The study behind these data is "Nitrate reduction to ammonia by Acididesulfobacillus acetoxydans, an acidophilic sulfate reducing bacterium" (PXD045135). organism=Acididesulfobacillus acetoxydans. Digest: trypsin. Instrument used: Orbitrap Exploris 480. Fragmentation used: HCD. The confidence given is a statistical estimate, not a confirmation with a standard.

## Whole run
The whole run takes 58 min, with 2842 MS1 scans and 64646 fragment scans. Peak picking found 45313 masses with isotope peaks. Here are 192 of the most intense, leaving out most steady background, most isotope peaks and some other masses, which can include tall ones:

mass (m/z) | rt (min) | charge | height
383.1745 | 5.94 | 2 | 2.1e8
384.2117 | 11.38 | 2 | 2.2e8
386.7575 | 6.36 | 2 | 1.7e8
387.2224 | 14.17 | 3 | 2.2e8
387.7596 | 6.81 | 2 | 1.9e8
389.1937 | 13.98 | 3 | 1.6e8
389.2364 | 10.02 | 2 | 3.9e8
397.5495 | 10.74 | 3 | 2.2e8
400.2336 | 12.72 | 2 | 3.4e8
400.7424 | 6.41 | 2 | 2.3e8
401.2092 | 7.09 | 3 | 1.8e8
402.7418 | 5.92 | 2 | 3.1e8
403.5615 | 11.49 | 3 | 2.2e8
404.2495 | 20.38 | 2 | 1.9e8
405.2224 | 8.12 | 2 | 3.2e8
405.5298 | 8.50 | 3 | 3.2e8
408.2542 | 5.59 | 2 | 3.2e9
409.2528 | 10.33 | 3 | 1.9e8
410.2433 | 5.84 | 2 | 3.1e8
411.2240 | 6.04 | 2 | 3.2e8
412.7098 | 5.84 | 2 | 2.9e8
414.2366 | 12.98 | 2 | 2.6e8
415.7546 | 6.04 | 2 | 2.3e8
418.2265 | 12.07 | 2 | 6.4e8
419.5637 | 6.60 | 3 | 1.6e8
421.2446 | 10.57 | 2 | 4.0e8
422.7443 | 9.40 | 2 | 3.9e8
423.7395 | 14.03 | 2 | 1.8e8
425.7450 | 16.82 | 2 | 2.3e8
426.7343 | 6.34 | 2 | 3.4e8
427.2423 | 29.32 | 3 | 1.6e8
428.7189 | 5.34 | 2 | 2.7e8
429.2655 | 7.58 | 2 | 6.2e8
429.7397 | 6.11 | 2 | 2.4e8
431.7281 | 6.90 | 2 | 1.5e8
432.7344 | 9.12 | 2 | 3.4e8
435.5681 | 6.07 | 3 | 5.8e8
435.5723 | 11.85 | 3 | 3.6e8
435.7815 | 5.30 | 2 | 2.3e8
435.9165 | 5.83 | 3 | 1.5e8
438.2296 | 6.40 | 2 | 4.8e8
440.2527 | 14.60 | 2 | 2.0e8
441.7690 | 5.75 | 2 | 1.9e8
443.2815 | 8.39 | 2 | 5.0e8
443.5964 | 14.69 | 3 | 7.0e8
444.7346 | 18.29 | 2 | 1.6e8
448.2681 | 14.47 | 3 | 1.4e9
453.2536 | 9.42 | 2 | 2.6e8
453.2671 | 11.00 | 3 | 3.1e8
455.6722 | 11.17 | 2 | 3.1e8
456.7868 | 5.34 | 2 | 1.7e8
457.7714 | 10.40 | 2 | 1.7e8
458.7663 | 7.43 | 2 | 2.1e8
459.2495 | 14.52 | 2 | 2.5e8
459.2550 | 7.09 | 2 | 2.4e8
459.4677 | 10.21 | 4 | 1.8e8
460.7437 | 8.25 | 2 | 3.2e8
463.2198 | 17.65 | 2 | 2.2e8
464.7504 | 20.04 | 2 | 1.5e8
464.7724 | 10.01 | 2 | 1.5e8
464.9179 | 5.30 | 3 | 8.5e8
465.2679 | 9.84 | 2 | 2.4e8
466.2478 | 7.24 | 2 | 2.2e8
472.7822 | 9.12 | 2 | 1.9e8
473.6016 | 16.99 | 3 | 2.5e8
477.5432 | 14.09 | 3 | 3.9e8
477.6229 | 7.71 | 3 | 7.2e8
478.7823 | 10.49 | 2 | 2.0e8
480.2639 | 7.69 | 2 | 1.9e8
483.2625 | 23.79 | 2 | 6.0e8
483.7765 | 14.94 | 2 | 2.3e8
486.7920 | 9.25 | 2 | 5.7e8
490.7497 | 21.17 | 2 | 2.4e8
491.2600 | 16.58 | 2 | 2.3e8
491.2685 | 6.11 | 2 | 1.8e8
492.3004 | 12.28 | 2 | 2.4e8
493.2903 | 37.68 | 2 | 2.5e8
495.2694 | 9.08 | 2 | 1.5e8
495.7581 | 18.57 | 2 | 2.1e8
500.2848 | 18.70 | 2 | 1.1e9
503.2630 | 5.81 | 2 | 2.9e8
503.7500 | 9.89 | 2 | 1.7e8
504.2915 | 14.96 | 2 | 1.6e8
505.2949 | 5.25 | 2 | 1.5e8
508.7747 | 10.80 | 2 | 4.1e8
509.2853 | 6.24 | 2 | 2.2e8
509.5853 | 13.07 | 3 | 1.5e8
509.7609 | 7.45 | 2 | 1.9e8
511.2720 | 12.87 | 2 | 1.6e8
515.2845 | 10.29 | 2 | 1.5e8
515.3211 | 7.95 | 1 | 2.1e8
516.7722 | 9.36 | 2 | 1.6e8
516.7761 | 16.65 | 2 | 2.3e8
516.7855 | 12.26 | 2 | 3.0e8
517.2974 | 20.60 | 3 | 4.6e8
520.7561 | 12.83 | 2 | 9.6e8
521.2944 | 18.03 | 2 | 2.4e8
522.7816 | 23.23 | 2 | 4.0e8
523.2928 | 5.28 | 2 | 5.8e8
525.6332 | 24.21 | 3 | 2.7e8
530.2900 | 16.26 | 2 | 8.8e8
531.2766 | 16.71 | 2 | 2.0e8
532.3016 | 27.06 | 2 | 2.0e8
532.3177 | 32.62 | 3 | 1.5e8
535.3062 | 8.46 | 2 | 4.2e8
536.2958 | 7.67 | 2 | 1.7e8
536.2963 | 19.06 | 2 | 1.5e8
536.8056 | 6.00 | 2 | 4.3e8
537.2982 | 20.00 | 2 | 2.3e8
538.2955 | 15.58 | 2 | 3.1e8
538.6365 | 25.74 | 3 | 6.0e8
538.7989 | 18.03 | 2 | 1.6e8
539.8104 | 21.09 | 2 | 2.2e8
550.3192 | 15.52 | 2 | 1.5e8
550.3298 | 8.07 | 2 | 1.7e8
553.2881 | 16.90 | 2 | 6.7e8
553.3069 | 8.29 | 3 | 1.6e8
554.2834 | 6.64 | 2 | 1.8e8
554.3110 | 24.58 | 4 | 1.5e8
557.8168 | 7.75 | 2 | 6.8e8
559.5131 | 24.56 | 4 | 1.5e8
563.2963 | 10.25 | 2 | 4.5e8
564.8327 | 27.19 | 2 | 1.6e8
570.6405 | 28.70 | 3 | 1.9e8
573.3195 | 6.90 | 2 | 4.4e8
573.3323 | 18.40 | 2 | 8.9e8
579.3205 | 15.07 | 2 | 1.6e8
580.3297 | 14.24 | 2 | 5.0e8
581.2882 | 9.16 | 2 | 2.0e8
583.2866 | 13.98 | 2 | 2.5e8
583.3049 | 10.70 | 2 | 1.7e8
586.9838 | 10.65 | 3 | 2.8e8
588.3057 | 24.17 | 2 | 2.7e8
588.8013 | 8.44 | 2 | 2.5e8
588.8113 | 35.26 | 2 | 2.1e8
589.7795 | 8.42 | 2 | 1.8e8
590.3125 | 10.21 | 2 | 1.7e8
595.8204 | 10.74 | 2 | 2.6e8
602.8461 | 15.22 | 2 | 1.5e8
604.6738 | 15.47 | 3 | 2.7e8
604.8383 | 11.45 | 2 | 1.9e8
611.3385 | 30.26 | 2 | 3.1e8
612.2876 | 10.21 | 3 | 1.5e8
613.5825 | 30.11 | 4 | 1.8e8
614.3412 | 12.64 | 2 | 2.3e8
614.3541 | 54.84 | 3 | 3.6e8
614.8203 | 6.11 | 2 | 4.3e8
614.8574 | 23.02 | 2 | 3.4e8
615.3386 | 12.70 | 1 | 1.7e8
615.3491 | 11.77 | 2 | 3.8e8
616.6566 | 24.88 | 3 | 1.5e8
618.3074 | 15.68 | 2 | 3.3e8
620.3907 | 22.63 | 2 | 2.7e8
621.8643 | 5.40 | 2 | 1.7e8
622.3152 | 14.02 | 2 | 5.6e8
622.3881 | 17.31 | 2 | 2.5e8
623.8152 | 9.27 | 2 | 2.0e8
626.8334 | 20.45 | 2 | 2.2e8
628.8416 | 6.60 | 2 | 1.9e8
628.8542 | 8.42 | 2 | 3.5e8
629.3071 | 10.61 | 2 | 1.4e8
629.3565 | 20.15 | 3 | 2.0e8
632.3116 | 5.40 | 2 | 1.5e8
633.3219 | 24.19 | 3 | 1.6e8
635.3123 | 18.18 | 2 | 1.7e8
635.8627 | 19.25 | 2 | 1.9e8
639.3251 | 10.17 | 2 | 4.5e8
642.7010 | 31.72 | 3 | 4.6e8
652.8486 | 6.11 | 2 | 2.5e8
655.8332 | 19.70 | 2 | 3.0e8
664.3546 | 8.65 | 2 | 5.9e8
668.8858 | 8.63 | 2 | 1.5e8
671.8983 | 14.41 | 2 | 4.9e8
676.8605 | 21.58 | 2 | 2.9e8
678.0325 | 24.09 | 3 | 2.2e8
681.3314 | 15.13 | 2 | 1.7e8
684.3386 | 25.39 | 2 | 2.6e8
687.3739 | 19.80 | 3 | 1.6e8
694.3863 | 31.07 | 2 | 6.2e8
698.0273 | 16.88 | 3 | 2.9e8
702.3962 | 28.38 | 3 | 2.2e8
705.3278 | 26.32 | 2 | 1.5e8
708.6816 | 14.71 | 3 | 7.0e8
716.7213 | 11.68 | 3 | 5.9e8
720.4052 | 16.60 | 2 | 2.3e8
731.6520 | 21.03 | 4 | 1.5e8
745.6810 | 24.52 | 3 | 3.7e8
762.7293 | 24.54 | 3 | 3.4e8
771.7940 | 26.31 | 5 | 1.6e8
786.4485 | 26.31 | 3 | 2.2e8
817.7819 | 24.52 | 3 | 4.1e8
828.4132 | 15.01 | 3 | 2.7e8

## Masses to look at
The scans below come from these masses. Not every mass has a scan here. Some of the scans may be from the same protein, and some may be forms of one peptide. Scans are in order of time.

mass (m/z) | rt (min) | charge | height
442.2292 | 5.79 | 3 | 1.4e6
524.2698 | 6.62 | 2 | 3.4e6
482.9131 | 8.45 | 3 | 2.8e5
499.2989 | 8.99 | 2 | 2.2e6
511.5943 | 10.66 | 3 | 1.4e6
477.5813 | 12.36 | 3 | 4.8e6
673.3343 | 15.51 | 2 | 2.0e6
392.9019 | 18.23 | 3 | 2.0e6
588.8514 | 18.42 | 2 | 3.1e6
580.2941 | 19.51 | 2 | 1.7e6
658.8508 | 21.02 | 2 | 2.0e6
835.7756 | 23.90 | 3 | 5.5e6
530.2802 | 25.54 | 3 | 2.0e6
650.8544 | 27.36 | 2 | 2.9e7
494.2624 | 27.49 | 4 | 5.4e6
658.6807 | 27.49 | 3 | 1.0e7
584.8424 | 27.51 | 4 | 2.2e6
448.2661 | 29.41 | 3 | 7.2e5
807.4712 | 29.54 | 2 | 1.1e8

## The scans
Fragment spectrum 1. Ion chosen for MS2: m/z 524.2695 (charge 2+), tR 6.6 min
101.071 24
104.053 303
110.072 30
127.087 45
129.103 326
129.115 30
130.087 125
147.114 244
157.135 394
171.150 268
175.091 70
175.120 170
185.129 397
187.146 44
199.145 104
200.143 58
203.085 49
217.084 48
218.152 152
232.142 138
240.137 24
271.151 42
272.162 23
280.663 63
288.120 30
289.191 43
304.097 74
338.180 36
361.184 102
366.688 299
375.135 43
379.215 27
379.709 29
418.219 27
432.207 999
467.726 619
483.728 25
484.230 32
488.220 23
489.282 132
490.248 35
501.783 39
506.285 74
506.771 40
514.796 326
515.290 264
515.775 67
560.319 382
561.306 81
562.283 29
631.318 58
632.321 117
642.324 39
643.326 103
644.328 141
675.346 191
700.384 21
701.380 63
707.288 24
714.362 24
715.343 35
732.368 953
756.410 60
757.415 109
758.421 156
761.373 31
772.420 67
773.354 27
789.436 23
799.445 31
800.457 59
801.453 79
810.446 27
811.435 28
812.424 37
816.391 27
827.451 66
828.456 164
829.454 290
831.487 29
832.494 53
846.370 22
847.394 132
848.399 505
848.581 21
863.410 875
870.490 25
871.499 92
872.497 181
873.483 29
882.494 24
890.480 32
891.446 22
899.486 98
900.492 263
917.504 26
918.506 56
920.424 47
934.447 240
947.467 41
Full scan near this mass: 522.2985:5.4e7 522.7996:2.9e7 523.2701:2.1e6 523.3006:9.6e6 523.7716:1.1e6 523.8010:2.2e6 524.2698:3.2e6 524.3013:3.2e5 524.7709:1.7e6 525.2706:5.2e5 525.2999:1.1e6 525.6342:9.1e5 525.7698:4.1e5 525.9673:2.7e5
Fragment assignments: immonium M (104.053), immonium R (129.115), a2 (157.135), internal AM-28 (175.091), y1 (175.120), b2 (185.129), internal AM (203.085), y2 (232.142), y5^2 (280.663), internal MGD (304.097), y6^2 (338.180), y3 (361.184), y7^2 (366.688), internal AMGD (375.135), y8^2 (432.207), y9^2 (467.726), b5 (488.220), y4 (489.282), y5 (560.319), y6 (675.346), y7-18 (714.362), y7-17 (715.343), y7 (732.368), b8 (816.391), y8 (863.410), y9 (934.447)
Putative peptide: LAMGDAKEGR
Conf.: confident, 99%
Protein: Selenium-dependent hydroxylase accessory protein YqeC (DEACI_0990, A0A8S0W256)

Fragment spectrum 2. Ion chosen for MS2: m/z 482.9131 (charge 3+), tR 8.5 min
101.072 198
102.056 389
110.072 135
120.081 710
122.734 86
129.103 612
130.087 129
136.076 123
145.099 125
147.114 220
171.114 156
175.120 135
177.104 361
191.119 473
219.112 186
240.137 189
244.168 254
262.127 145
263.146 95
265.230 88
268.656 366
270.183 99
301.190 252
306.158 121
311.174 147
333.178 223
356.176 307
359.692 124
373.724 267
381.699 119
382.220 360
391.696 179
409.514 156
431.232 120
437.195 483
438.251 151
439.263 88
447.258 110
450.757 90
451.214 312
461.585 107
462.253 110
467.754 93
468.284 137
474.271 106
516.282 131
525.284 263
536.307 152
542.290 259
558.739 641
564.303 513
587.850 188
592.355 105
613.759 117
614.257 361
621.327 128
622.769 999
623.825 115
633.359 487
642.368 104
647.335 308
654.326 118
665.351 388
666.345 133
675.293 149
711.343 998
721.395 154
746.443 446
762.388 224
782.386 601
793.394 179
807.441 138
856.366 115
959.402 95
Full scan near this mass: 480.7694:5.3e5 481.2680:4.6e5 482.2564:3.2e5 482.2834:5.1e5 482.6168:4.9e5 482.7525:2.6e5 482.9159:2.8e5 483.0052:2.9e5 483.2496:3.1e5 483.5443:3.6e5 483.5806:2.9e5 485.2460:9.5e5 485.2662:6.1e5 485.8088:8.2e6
Fragment assignments: immonium E (102.056), immonium H (110.072), immonium F (120.081), y1-18 (129.103), y1-17 (130.087), y1 (147.114), y2 (244.168), y5^2 (263.146), y3 (301.190), b5^2 (333.178), y7^2 (356.176), b6-18^2 (359.692), y8^2 (391.696), y4 (438.251), b3 (451.214), y5 (525.284), a4 (536.307), b4 (564.303), b5-18 (647.335), y6 (654.326), b5 (665.351), y7 (711.343), y8 (782.386)
Putative peptide: M(ox)RFLTAGESHGPK
Conf.: confident, 99%
Protein: Chorismate synthase (aroC, A0A8S0XXA5)

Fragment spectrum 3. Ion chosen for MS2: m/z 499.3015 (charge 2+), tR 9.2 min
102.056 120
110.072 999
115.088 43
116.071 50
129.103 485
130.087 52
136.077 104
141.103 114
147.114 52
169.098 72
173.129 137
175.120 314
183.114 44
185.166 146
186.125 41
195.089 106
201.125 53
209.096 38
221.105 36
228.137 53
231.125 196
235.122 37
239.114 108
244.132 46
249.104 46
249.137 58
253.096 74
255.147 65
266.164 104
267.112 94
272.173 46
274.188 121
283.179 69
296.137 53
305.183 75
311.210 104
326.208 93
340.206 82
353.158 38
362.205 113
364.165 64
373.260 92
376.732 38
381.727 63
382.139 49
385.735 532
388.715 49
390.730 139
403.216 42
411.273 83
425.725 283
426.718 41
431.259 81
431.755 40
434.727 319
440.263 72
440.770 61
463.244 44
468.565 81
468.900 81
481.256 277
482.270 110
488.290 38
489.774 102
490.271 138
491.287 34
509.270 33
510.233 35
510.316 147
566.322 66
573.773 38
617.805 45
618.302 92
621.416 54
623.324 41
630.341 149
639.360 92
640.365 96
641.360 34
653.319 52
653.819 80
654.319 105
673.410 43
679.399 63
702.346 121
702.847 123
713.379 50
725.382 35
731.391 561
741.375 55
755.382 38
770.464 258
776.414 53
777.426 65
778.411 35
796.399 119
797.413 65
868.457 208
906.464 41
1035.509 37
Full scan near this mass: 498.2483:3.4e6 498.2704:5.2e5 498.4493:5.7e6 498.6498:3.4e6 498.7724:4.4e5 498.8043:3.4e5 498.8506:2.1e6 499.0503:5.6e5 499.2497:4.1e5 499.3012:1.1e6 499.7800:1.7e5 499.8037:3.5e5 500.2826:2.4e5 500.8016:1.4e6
Fragment assignments: b3 (228.137), y7^2 (385.735), y4 (488.290), y6 (673.410), y7 (770.464)
Putative peptide: AGVPGKKPLM
Conf.: fairly confident, 90%
Protein: Ribosomal RNA small subunit methyltransferase G (rsmG, A0A8S0Y1Q6)

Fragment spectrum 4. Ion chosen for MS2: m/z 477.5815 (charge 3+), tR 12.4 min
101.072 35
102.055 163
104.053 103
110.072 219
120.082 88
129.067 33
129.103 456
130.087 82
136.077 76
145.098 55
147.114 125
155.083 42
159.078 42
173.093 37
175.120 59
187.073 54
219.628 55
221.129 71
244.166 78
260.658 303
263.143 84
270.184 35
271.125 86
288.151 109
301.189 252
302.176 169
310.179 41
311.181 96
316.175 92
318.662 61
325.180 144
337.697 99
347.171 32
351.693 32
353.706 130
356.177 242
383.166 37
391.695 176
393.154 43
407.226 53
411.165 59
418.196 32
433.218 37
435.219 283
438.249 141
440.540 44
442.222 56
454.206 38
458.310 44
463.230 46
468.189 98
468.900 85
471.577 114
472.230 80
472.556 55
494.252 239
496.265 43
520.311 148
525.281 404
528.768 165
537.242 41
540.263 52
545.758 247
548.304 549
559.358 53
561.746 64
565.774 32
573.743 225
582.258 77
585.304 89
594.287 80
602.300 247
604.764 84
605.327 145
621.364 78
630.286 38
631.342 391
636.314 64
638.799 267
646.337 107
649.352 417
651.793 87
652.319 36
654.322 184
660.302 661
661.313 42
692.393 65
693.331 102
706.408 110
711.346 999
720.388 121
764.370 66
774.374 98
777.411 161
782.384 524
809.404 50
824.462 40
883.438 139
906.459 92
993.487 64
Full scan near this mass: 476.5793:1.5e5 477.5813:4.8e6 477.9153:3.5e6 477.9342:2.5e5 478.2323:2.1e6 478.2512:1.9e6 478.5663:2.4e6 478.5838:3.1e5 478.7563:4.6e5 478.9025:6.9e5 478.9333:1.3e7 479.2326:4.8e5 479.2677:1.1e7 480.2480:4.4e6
Compared with scan 2, the neutral mass is about 15.99 Da lighter. Recurring here: scan 2's y4, y5, y5^2, y6, y7, y7^2, y8 and y8^2. Shifted by that mass, divided by the ion's charge: scan 2's b3 to 435.219, b4 to 548.304, b5 to 649.352, b5^2 to 325.180.
Fragment assignments: internal AG-28 (101.072), immonium E (102.055), immonium M (104.053), immonium H (110.072), immonium F (120.082), internal AG (129.067), y1-18 (129.103), y1-17 (130.087), internal TA-28 (145.098), y1 (147.114), internal GP (155.083), internal GE-28 (159.078), internal TA (173.093), internal GE (187.073), y4^2 (219.628), y2 (244.166), y5^2 (263.143), b2-17 (271.125), b2 (288.151), y3 (301.189), b5-18^2 (316.175), y6-18^2 (318.662), b5^2 (325.180), y7-18^2 (347.171), b6-18^2 (351.693), y7^2 (356.177), y8^2 (391.695), a3 (407.226), internal GESH (411.165), b3-17 (418.196), y9-18^2 (433.218), b3 (435.219), y4 (438.249), y9^2 (442.222), parent-18^3 (471.577), a4 (520.311), y5 (525.281), b4 (548.304), b10^2 (565.774), b11^2 (594.287), b5-18 (631.342), y6-18 (636.314), b5 (649.352), y6 (654.322), a6 (692.393), y7-18 (693.331), y7 (711.346), b6 (720.388), y8-18 (764.370), b7 (777.411), y8 (782.384), y9 (883.438), b8 (906.459), b9 (993.487)
Putative peptide: MRFLTAGESHGPK
Conf.: confident, 99%
Protein: Chorismate synthase (aroC, A0A8S0XXA5)

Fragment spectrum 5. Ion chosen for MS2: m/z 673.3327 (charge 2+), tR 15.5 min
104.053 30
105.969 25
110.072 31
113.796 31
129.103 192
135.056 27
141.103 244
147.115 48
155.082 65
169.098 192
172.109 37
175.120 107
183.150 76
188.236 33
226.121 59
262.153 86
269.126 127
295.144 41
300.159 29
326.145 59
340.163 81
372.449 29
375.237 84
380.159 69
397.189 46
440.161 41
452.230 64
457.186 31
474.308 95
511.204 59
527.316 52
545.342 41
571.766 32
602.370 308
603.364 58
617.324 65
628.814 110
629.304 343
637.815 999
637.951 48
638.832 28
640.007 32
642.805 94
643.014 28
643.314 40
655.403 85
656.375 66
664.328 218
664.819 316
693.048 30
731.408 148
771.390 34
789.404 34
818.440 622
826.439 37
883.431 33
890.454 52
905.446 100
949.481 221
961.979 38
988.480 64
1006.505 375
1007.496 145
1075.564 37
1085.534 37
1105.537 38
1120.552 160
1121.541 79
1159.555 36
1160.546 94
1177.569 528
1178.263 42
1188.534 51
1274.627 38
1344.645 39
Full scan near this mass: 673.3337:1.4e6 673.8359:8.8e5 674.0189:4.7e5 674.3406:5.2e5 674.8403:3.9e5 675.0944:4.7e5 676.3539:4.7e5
Fragment assignments: immonium M (104.053), a2 (141.103), internal PG (155.082), b2 (169.098), y1 (175.120), b3 (226.121), y2 (262.153), internal PGN (269.126), internal PGNG (326.145), b4 (340.163), y3 (375.237), b5-17 (380.159), b5 (397.189), internal PGNGM (457.186), y4 (474.308), b6-17 (511.204), y5 (545.342), y6 (602.370), y13-18^2 (628.814), y13-17^2 (629.304), y13^2 (637.815), parent-18^2 (664.328), parent-17^2 (664.819), y7 (731.408), y8 (818.440), y9 (949.481), y10 (1006.505), y11 (1120.552), y12-18 (1159.555), y12-17 (1160.546), y12 (1177.569), y13 (1274.627)
Putative peptide: APGNGMSEGAVLSR
Conf.: confident, 99%
Protein: Selenium-dependent hydroxylase accessory protein YqeC (DEACI_0990, A0A8S0W256)

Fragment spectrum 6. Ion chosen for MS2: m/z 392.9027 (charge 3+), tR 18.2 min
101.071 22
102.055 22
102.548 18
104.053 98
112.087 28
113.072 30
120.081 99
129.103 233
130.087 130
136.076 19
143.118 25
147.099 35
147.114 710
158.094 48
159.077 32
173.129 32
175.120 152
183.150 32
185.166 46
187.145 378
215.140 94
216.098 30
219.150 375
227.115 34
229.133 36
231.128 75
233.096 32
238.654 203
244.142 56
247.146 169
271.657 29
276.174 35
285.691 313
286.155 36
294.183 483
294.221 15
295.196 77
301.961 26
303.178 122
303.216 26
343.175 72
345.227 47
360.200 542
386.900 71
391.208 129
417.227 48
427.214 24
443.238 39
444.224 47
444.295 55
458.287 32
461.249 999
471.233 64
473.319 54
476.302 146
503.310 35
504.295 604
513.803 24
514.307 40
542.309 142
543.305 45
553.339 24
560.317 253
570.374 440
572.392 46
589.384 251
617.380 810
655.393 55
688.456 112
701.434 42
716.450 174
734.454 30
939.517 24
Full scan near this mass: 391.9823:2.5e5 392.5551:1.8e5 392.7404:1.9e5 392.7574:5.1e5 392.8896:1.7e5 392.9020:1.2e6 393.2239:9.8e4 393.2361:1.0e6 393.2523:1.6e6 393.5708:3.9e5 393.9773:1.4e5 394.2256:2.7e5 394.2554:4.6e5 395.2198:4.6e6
Fragment assignments: immonium R-17 (112.087), immonium F (120.081), y1-17 (158.094), internal TG (159.077), y1 (175.120), internal TGG (216.098), b2-17 (227.115), y2-17 (229.133), y5^2 (231.128), b2 (244.142), y6-18^2 (271.657), y3-17 (286.155), y3 (303.178), y4-17 (343.175), y4 (360.200), parent-18^3 (386.900), b3 (391.208), y5-18 (443.238), y5-17 (444.224), y5 (461.249), a4 (476.302), b4 (504.295), y6-18 (542.309), y6 (560.317), a5 (589.384), b5 (617.380), y7-18 (655.393), a6 (688.456), b6 (716.450)
Putative peptide: SRFILVTGGAR
Conf.: confident, 99%
Protein: Adenosylcobinamide kinase (DEACI_2454, A0A8S0Y384)

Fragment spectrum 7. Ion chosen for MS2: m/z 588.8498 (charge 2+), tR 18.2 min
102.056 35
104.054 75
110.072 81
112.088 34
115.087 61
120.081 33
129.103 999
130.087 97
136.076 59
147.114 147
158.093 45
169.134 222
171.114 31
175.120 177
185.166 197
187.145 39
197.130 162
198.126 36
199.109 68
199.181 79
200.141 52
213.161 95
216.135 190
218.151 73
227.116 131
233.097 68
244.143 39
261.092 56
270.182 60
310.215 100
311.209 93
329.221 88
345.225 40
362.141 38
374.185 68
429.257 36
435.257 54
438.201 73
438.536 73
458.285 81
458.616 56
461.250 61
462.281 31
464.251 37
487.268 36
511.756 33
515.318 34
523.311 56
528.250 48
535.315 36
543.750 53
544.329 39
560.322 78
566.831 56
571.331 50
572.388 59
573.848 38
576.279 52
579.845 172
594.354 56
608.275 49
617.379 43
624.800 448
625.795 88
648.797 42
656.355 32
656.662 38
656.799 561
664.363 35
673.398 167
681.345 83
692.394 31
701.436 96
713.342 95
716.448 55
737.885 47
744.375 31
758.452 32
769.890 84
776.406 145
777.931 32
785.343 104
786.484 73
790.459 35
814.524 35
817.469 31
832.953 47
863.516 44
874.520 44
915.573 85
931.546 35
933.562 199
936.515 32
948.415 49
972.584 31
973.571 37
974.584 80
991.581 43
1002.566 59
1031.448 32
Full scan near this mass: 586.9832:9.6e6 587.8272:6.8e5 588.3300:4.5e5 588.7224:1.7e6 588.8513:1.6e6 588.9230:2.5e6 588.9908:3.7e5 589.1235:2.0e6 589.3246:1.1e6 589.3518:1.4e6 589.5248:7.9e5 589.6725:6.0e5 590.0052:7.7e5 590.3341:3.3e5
Same neutral mass as scan 6, in a different charge state and at about the same time. Shared peaks include scan 6's b2, b5, b6, y1, y5 and y6.
Fragment assignments: immonium R-17 (112.088), immonium F (120.081), y1-17 (158.093), y1 (175.120), b2-17 (227.116), b2 (244.143), b3-17 (374.185), b8-17^2 (429.257), y9-18^2 (458.285), y5 (461.250), b4-17 (487.268), y6 (560.322), parent-18^2 (579.845), b5 (617.379), y7 (673.398), b6 (716.448), y8 (786.484), b8 (874.520), b9 (931.546), y9 (933.562), a10 (974.584), b10 (1002.566)
Putative peptide: SRFILVTGGAR
Conf.: confident, 99%
Protein: Adenosylcobinamide kinase (DEACI_2454, A0A8S0Y384)

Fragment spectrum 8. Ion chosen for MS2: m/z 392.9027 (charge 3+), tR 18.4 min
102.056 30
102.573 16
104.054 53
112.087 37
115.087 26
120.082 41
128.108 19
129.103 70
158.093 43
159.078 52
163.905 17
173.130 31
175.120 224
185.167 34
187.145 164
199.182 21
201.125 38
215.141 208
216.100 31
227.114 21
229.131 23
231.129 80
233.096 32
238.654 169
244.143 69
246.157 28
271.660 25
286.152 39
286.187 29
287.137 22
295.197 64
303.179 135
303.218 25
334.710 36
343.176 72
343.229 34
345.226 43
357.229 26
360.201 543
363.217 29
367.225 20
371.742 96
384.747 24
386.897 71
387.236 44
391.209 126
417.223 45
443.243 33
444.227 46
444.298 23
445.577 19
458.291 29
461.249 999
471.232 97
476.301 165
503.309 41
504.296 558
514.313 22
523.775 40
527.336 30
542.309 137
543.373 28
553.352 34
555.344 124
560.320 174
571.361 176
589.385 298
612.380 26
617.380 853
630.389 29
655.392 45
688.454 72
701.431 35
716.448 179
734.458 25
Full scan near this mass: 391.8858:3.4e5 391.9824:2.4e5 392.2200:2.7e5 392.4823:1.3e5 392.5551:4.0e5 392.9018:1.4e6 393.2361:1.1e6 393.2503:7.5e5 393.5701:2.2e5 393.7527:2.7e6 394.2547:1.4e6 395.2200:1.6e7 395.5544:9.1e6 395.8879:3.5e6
The same precursor as scan 6 and at about the same time. Shared peaks include that scan's b5, b6, y1, y3, y4, y5, y5^2 and y6.
Fragment assignments: immonium R-17 (112.087), immonium F (120.082), y1-17 (158.093), internal TG (159.078), internal VT-28 (173.130), y1 (175.120), internal VT (201.125), internal TGG (216.100), b2-17 (227.114), y2-17 (229.131), y5^2 (231.129), b2 (244.143), y2 (246.157), y6-18^2 (271.660), y3-17 (286.152), internal TGGA (287.137), y3 (303.179), y4-17 (343.176), y4 (360.201), a3 (363.217), parent-18^3 (386.897), b3 (391.209), y5-18 (443.243), y5-17 (444.227), y5 (461.249), a4 (476.301), b4 (504.296), y6-18 (542.309), y6 (560.320), a5 (589.385), b5 (617.380), y7-18 (655.392), a6 (688.454), b6 (716.448)
Putative peptide: SRFILVTGGAR
Conf.: confident, 99%
Protein: Adenosylcobinamide kinase (DEACI_2454, A0A8S0Y384)

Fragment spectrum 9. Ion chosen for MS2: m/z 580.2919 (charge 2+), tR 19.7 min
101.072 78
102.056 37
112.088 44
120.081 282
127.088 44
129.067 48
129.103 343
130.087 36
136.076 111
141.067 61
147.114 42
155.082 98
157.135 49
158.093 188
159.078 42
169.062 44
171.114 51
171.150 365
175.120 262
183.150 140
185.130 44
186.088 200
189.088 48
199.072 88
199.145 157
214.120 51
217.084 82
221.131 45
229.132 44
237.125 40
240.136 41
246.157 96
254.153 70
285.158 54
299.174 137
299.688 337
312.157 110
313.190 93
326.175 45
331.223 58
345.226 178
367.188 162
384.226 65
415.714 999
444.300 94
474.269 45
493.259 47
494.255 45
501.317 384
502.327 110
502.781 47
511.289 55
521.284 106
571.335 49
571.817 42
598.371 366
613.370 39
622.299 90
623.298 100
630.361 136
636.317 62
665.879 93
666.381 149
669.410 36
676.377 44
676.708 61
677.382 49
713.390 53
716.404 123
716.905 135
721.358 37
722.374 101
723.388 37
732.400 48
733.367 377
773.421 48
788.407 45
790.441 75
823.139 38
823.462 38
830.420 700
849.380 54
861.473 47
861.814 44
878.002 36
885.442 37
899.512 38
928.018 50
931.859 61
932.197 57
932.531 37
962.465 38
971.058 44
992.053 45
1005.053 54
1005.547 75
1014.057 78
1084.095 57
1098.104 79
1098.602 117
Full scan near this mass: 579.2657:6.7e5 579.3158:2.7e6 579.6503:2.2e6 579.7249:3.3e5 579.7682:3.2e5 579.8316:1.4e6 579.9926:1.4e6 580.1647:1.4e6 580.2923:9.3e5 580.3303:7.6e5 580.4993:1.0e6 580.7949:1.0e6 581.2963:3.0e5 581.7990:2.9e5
Fragment assignments: immonium Q (101.072), immonium R-17 (112.088), immonium F (120.081), y1-17 (158.093), y1 (175.120), a2 (189.088), b2-18 (199.072), b2 (217.084), y2-17 (229.132), y2 (246.157), b3-18 (312.157), y6^2 (367.188), y7^2 (415.714), y4 (521.284), y5 (636.317), y6 (733.367), y7 (830.420)
Putative peptide: DTLPPDFQAR
Conf.: confident, 99%
Protein: Adenosylcobinamide kinase (DEACI_2454, A0A8S0Y384)

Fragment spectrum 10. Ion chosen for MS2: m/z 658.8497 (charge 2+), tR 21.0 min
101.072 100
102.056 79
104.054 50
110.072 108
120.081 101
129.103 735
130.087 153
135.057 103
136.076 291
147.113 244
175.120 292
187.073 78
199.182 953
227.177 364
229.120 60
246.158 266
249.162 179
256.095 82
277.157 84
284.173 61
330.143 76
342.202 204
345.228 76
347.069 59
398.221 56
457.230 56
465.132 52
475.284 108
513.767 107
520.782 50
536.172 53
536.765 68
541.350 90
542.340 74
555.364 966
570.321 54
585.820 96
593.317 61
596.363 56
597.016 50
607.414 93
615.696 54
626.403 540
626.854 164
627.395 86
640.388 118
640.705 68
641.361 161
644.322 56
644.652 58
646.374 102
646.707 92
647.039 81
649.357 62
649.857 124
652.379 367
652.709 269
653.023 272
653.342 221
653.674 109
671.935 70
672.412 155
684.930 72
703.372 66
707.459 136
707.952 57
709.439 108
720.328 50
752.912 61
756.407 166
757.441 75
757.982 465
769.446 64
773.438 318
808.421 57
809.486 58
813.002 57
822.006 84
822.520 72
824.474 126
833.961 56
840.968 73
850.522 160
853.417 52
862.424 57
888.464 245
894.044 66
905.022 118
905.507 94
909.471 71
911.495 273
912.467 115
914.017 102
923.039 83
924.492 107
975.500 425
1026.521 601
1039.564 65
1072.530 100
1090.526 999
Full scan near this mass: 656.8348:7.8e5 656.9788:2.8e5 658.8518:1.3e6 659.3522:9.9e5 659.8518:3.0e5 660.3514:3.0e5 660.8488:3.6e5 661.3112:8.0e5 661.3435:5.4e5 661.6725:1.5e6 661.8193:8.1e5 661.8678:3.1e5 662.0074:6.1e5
Fragment assignments: immonium M (104.054), y1 (175.120), a2 (199.182), b2 (227.177), y2 (246.158), b3 (342.202), y3 (345.228), internal DSDM(ox) (465.132), y10-18^2 (536.765), y5 (555.364), y6 (626.403), parent-64^2 (626.854), y7-64 (709.439), y7-17 (756.407), y7 (773.438), y8 (888.464), y9-64 (911.495), y9 (975.500), y10-64 (1026.521), y10 (1090.526)
Putative peptide: LLDSDM(ox)APLVAR
Conf.: confident, 99%
Protein: Coenzyme A disulfide reductase (DEACI_2851, A0A8S0W420)

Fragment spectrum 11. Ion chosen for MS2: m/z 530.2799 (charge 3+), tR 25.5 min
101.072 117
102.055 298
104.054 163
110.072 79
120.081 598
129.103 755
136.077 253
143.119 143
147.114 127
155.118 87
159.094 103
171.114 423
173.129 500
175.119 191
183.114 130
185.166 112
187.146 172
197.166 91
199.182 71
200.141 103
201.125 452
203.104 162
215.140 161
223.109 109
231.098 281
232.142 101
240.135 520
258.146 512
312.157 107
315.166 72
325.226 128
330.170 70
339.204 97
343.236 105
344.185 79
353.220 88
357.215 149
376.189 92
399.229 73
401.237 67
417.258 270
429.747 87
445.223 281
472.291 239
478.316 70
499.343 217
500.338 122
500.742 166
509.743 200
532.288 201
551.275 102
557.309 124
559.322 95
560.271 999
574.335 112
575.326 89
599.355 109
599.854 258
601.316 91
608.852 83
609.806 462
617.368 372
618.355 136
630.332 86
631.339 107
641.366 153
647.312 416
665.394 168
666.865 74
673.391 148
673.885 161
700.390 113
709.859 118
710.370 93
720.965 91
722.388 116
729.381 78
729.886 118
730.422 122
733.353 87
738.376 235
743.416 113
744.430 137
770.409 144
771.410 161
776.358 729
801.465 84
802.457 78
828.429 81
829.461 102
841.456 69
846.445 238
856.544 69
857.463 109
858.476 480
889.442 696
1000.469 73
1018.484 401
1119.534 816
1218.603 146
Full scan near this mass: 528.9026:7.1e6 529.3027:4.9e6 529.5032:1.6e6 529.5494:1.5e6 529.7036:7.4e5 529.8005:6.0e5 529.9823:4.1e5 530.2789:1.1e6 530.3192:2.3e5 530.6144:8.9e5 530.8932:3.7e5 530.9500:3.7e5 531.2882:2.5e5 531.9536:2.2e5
Fragment assignments: immonium E (102.055), a2 (143.119), b2 (171.114), internal SL-28 (173.129), y1 (175.119), internal SL-18 (183.114), internal SL (201.125), internal TE-28 (203.104), internal TE (231.098), y2 (232.142), b3-18 (240.135), b3 (258.146), internal VTE-18 (312.157), internal VTE (330.170), internal TEL (344.185), b4-18 (353.220), internal GSLV (357.215), y4 (417.258), y8^2 (445.223), y9-18^2 (500.742), y9^2 (509.743), y5 (532.288), y10^2 (560.271), y11^2 (609.806), y6 (647.312), b7 (700.390), y13^2 (709.859), y14^2 (738.376), y7 (776.358), y8 (889.442), y9-18 (1000.469), y9 (1018.484), y10 (1119.534), y11 (1218.603)
Putative peptide: LGSLVTELEDDGKGR
Conf.: confident, 99%
Protein: Coenzyme A disulfide reductase (DEACI_2851, A0A8S0W420)

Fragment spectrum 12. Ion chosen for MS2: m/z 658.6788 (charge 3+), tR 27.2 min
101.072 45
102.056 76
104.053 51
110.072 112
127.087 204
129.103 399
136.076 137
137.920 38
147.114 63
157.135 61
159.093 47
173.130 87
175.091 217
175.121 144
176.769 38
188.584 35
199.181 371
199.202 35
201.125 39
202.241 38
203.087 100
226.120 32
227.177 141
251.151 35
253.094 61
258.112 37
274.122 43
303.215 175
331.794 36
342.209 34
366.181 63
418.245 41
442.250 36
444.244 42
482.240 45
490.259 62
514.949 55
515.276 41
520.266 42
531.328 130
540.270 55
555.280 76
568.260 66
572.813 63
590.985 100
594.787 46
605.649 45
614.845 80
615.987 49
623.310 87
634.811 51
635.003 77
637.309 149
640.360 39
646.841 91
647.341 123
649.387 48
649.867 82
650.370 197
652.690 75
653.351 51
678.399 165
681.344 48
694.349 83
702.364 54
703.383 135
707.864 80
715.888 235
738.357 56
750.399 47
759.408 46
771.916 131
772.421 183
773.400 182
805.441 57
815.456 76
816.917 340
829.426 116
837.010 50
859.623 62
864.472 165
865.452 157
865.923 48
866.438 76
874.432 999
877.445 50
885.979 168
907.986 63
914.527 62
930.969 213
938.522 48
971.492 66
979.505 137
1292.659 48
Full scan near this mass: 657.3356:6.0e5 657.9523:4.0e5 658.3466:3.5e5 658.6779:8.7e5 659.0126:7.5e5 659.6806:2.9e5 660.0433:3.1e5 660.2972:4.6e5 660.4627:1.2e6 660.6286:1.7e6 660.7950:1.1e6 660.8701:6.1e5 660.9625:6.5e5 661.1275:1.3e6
Against scan 10, the neutral mass is about 657.33 Da heavier. The peaks in common include that scan's b2, b3 and y1.
Fragment assignments: immonium E (102.056), immonium M (104.053), y1 (175.121), a2 (199.181), b2 (227.177), y2 (303.215), b3 (342.209), y10^2 (614.845), y11^2 (650.370), y12^2 (715.888), y13^2 (773.400), y14^2 (816.917), y15-17^2 (865.923), y15^2 (874.432), y16^2 (930.969)
Putative peptide: LLDSDMAPLVAREMEKR
Conf.: confident, 99%
Protein: Coenzyme A disulfide reductase (DEACI_2851, A0A8S0W420)
Looks chimeric with: AMLDHLGAGKDWFLDRK (3+), giving y1 (147.114), b2 (203.087), y3 (418.245), y4 (531.328), b5 (568.260), y5 (678.399), b6 (681.344), y7 (979.505)

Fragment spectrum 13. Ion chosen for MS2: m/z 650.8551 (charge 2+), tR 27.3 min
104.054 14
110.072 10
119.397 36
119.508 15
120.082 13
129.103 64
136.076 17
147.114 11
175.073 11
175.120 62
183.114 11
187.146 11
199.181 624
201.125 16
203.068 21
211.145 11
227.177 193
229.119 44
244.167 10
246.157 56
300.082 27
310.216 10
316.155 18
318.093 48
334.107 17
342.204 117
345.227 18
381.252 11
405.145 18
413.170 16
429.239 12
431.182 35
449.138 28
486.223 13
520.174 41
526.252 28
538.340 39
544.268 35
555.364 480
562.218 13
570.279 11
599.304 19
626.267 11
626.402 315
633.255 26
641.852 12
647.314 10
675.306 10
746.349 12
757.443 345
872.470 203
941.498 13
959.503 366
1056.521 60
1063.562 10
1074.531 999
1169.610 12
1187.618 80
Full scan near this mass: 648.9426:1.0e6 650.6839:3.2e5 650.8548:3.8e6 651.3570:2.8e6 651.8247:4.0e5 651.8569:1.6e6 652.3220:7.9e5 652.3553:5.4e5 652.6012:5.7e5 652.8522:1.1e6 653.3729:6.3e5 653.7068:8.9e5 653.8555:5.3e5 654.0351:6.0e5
Compared with scan 10, this peptide measures about 15.99 Da lighter. Recurring here: that scan's b2, b3, y1, y2, y3, y5 and y6. Shifted by that mass: that scan's y7 to 757.443, y8 to 872.470, y9 to 959.503, y10 to 1074.531.
Fragment assignments: immonium M (104.054), internal DS-28 (175.073), y1 (175.120), a2 (199.181), internal LD-28 (201.125), internal DS (203.068), internal PL (211.145), b2 (227.177), internal LD (229.119), y2 (246.157), internal DSD-18 (300.082), internal PLV (310.216), internal DSD (318.093), internal SDM (334.107), b3 (342.204), y3 (345.227), internal APLV (381.252), internal SDMA (405.145), b4 (429.239), internal LDSD (431.182), internal DSDM (449.138), b5-18 (526.252), y5-17 (538.340), b5 (544.268), y5 (555.364), y6 (626.402), parent-18^2 (641.852), a6 (647.314), b6 (675.306), b7 (746.349), y7 (757.443), y8 (872.470), y9-18 (941.498), y9 (959.503), y10-18 (1056.521), y10 (1074.531), y11-18 (1169.610), y11 (1187.618)
Putative peptide: LLDSDMAPLVAR
Conf.: confident, 99%
Protein: Coenzyme A disulfide reductase (DEACI_2851, A0A8S0W420)

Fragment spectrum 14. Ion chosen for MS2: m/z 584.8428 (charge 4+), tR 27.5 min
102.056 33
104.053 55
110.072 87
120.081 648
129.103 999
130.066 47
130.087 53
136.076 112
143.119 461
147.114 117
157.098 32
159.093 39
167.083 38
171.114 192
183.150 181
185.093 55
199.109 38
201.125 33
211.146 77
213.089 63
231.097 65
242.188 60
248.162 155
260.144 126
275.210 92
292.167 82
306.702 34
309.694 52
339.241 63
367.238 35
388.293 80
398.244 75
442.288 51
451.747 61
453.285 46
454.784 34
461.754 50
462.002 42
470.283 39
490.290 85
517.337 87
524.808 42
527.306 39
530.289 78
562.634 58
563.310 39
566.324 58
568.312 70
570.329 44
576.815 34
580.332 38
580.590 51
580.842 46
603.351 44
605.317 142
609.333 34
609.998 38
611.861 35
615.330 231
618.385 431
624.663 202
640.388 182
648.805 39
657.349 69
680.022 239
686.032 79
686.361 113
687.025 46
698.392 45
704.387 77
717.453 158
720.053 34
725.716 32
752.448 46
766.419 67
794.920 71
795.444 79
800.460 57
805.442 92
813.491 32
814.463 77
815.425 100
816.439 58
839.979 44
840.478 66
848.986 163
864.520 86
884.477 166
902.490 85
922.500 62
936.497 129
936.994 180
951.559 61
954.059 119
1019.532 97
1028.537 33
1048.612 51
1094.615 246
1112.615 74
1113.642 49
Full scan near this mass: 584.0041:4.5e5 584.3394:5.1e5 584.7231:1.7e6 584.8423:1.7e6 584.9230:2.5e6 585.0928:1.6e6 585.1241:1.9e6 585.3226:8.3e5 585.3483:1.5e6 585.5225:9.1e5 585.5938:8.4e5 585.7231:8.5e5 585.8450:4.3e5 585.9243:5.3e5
Fragment assignments: no assignments
Putative peptide: not identified

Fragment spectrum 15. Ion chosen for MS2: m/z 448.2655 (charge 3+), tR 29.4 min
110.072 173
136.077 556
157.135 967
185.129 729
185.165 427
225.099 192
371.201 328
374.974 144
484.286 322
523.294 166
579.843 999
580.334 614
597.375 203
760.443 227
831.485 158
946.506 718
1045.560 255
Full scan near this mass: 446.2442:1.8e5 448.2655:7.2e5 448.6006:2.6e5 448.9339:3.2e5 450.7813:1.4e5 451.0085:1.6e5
Fragment assignments: immonium H (110.072), immonium Y (136.077), a2 (157.135), b2 (185.129), internal SH (225.099), y3 (371.201), y4 (484.286), y9^2 (523.294), y10^2 (579.843), y5-17 (580.334), y5 (597.375), y6 (760.443), y7 (831.485), y8 (946.506), y9 (1045.560)
Putative peptide: IALVDAYLLSHK
Conf.: confident, 99%
Protein: Putative gluconeogenesis factor (DEACI_0316, A0A8S0W6B2)

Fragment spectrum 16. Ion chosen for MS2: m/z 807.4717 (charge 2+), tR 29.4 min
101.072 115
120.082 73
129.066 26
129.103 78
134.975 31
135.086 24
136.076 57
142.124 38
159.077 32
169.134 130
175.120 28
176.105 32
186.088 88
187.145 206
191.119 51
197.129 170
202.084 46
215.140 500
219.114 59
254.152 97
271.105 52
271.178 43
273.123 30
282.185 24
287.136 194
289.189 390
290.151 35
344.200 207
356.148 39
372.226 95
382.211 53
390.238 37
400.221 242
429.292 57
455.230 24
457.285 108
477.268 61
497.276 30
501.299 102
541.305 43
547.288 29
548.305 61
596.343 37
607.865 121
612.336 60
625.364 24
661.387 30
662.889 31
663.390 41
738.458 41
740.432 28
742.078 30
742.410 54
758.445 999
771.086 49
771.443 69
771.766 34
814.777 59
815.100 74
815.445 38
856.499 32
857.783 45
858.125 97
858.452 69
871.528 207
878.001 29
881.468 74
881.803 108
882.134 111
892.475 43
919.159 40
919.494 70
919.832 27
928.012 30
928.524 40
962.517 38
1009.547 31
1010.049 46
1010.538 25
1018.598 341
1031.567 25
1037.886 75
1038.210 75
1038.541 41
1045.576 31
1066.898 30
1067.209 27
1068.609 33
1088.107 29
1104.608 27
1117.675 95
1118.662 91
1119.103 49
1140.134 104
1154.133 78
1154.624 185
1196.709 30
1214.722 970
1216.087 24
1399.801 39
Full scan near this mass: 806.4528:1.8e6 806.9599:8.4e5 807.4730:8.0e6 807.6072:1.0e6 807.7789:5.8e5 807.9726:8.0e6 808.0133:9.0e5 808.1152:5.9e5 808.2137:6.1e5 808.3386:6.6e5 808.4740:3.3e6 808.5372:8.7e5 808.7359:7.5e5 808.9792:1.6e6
Fragment assignments: immonium Q (101.072), immonium F (120.082), y1-18 (129.103), internal TG (159.077), internal GQ (186.088), a2 (187.145), b2-18 (197.129), b2 (215.140), b3-18 (254.152), y3-18 (271.178), internal PLA (282.185), internal TGQ (287.136), y3 (289.189), internal PVF (344.200), y4-18 (372.226), b4-18 (382.211), y4 (390.238), b4 (400.221), internal PVFI (457.285), y5 (477.268), b5 (497.276), internal PLASTA (541.305), y6 (548.305), b6 (596.343), y12^2 (607.865), y7 (661.387), y13-18^2 (662.889), y13-18^2 M+1 (663.390), y8-18 (740.432), y15-17^2 (742.410), y8 (758.445), b8 (856.499), y9 (871.528), y10 (1018.598), y11 (1117.675), y12-18 (1196.709), y12 (1214.722), y14 (1399.801)
Putative peptide: LTGQPVFIPLASTAAK
Conf.: confident, 99%
Protein: Coenzyme A disulfide reductase (DEACI_2851, A0A8S0W420)

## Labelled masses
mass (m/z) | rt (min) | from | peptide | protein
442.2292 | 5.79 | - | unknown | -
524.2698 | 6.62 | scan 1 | LAMGDAKEGR | Selenium-dependent hydroxylase accessory protein YqeC (A0A8S0W256)
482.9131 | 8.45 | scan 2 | M(ox)RFLTAGESHGPK | aroC
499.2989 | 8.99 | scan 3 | AGVPGKKPLM | rsmG
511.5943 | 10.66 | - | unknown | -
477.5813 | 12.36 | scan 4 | MRFLTAGESHGPK | aroC
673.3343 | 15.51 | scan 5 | APGNGMSEGAVLSR | Selenium-dependent hydroxylase accessory protein YqeC (A0A8S0W256)
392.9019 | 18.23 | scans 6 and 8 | SRFILVTGGAR | Adenosylcobinamide kinase (A0A8S0Y384)
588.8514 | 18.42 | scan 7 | SRFILVTGGAR | Adenosylcobinamide kinase (A0A8S0Y384)
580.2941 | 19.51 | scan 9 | DTLPPDFQAR | Adenosylcobinamide kinase (A0A8S0Y384)
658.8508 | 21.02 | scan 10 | LLDSDM(ox)APLVAR | Coenzyme A disulfide reductase (A0A8S0W420)
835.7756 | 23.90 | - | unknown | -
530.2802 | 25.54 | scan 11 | LGSLVTELEDDGKGR | Coenzyme A disulfide reductase (A0A8S0W420)
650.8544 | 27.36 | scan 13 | LLDSDMAPLVAR | Coenzyme A disulfide reductase (A0A8S0W420)
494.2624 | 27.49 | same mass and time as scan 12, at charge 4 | LLDSDMAPLVAREMEKR | Coenzyme A disulfide reductase (A0A8S0W420)
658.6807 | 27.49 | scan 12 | LLDSDMAPLVAREMEKR | Coenzyme A disulfide reductase (A0A8S0W420)
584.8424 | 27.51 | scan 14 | unknown | -
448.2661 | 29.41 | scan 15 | IALVDAYLLSHK | Putative gluconeogenesis factor (A0A8S0W6B2)
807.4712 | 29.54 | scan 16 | LTGQPVFIPLASTAAK | Coenzyme A disulfide reductase (A0A8S0W420)

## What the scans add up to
- Scans 1 and 5: 2 peptides of Selenium-dependent hydroxylase accessory protein YqeC (DEACI_0990, A0A8S0W256). These scans cover residues 211-224 and 247-256 of its 263 residues.
- Scans 6, 7, 8 and 9: 2 peptides of Adenosylcobinamide kinase (DEACI_2454, A0A8S0Y384). These scans cover residues 2-12 and 108-117 of its 211 residues.
- Scans 10, 11, 12, 13 and 16: 4 peptides of Coenzyme A disulfide reductase (DEACI_2851, A0A8S0W420). These scans cover residues 195-211, 217-231 and 299-314 of its 559 residues.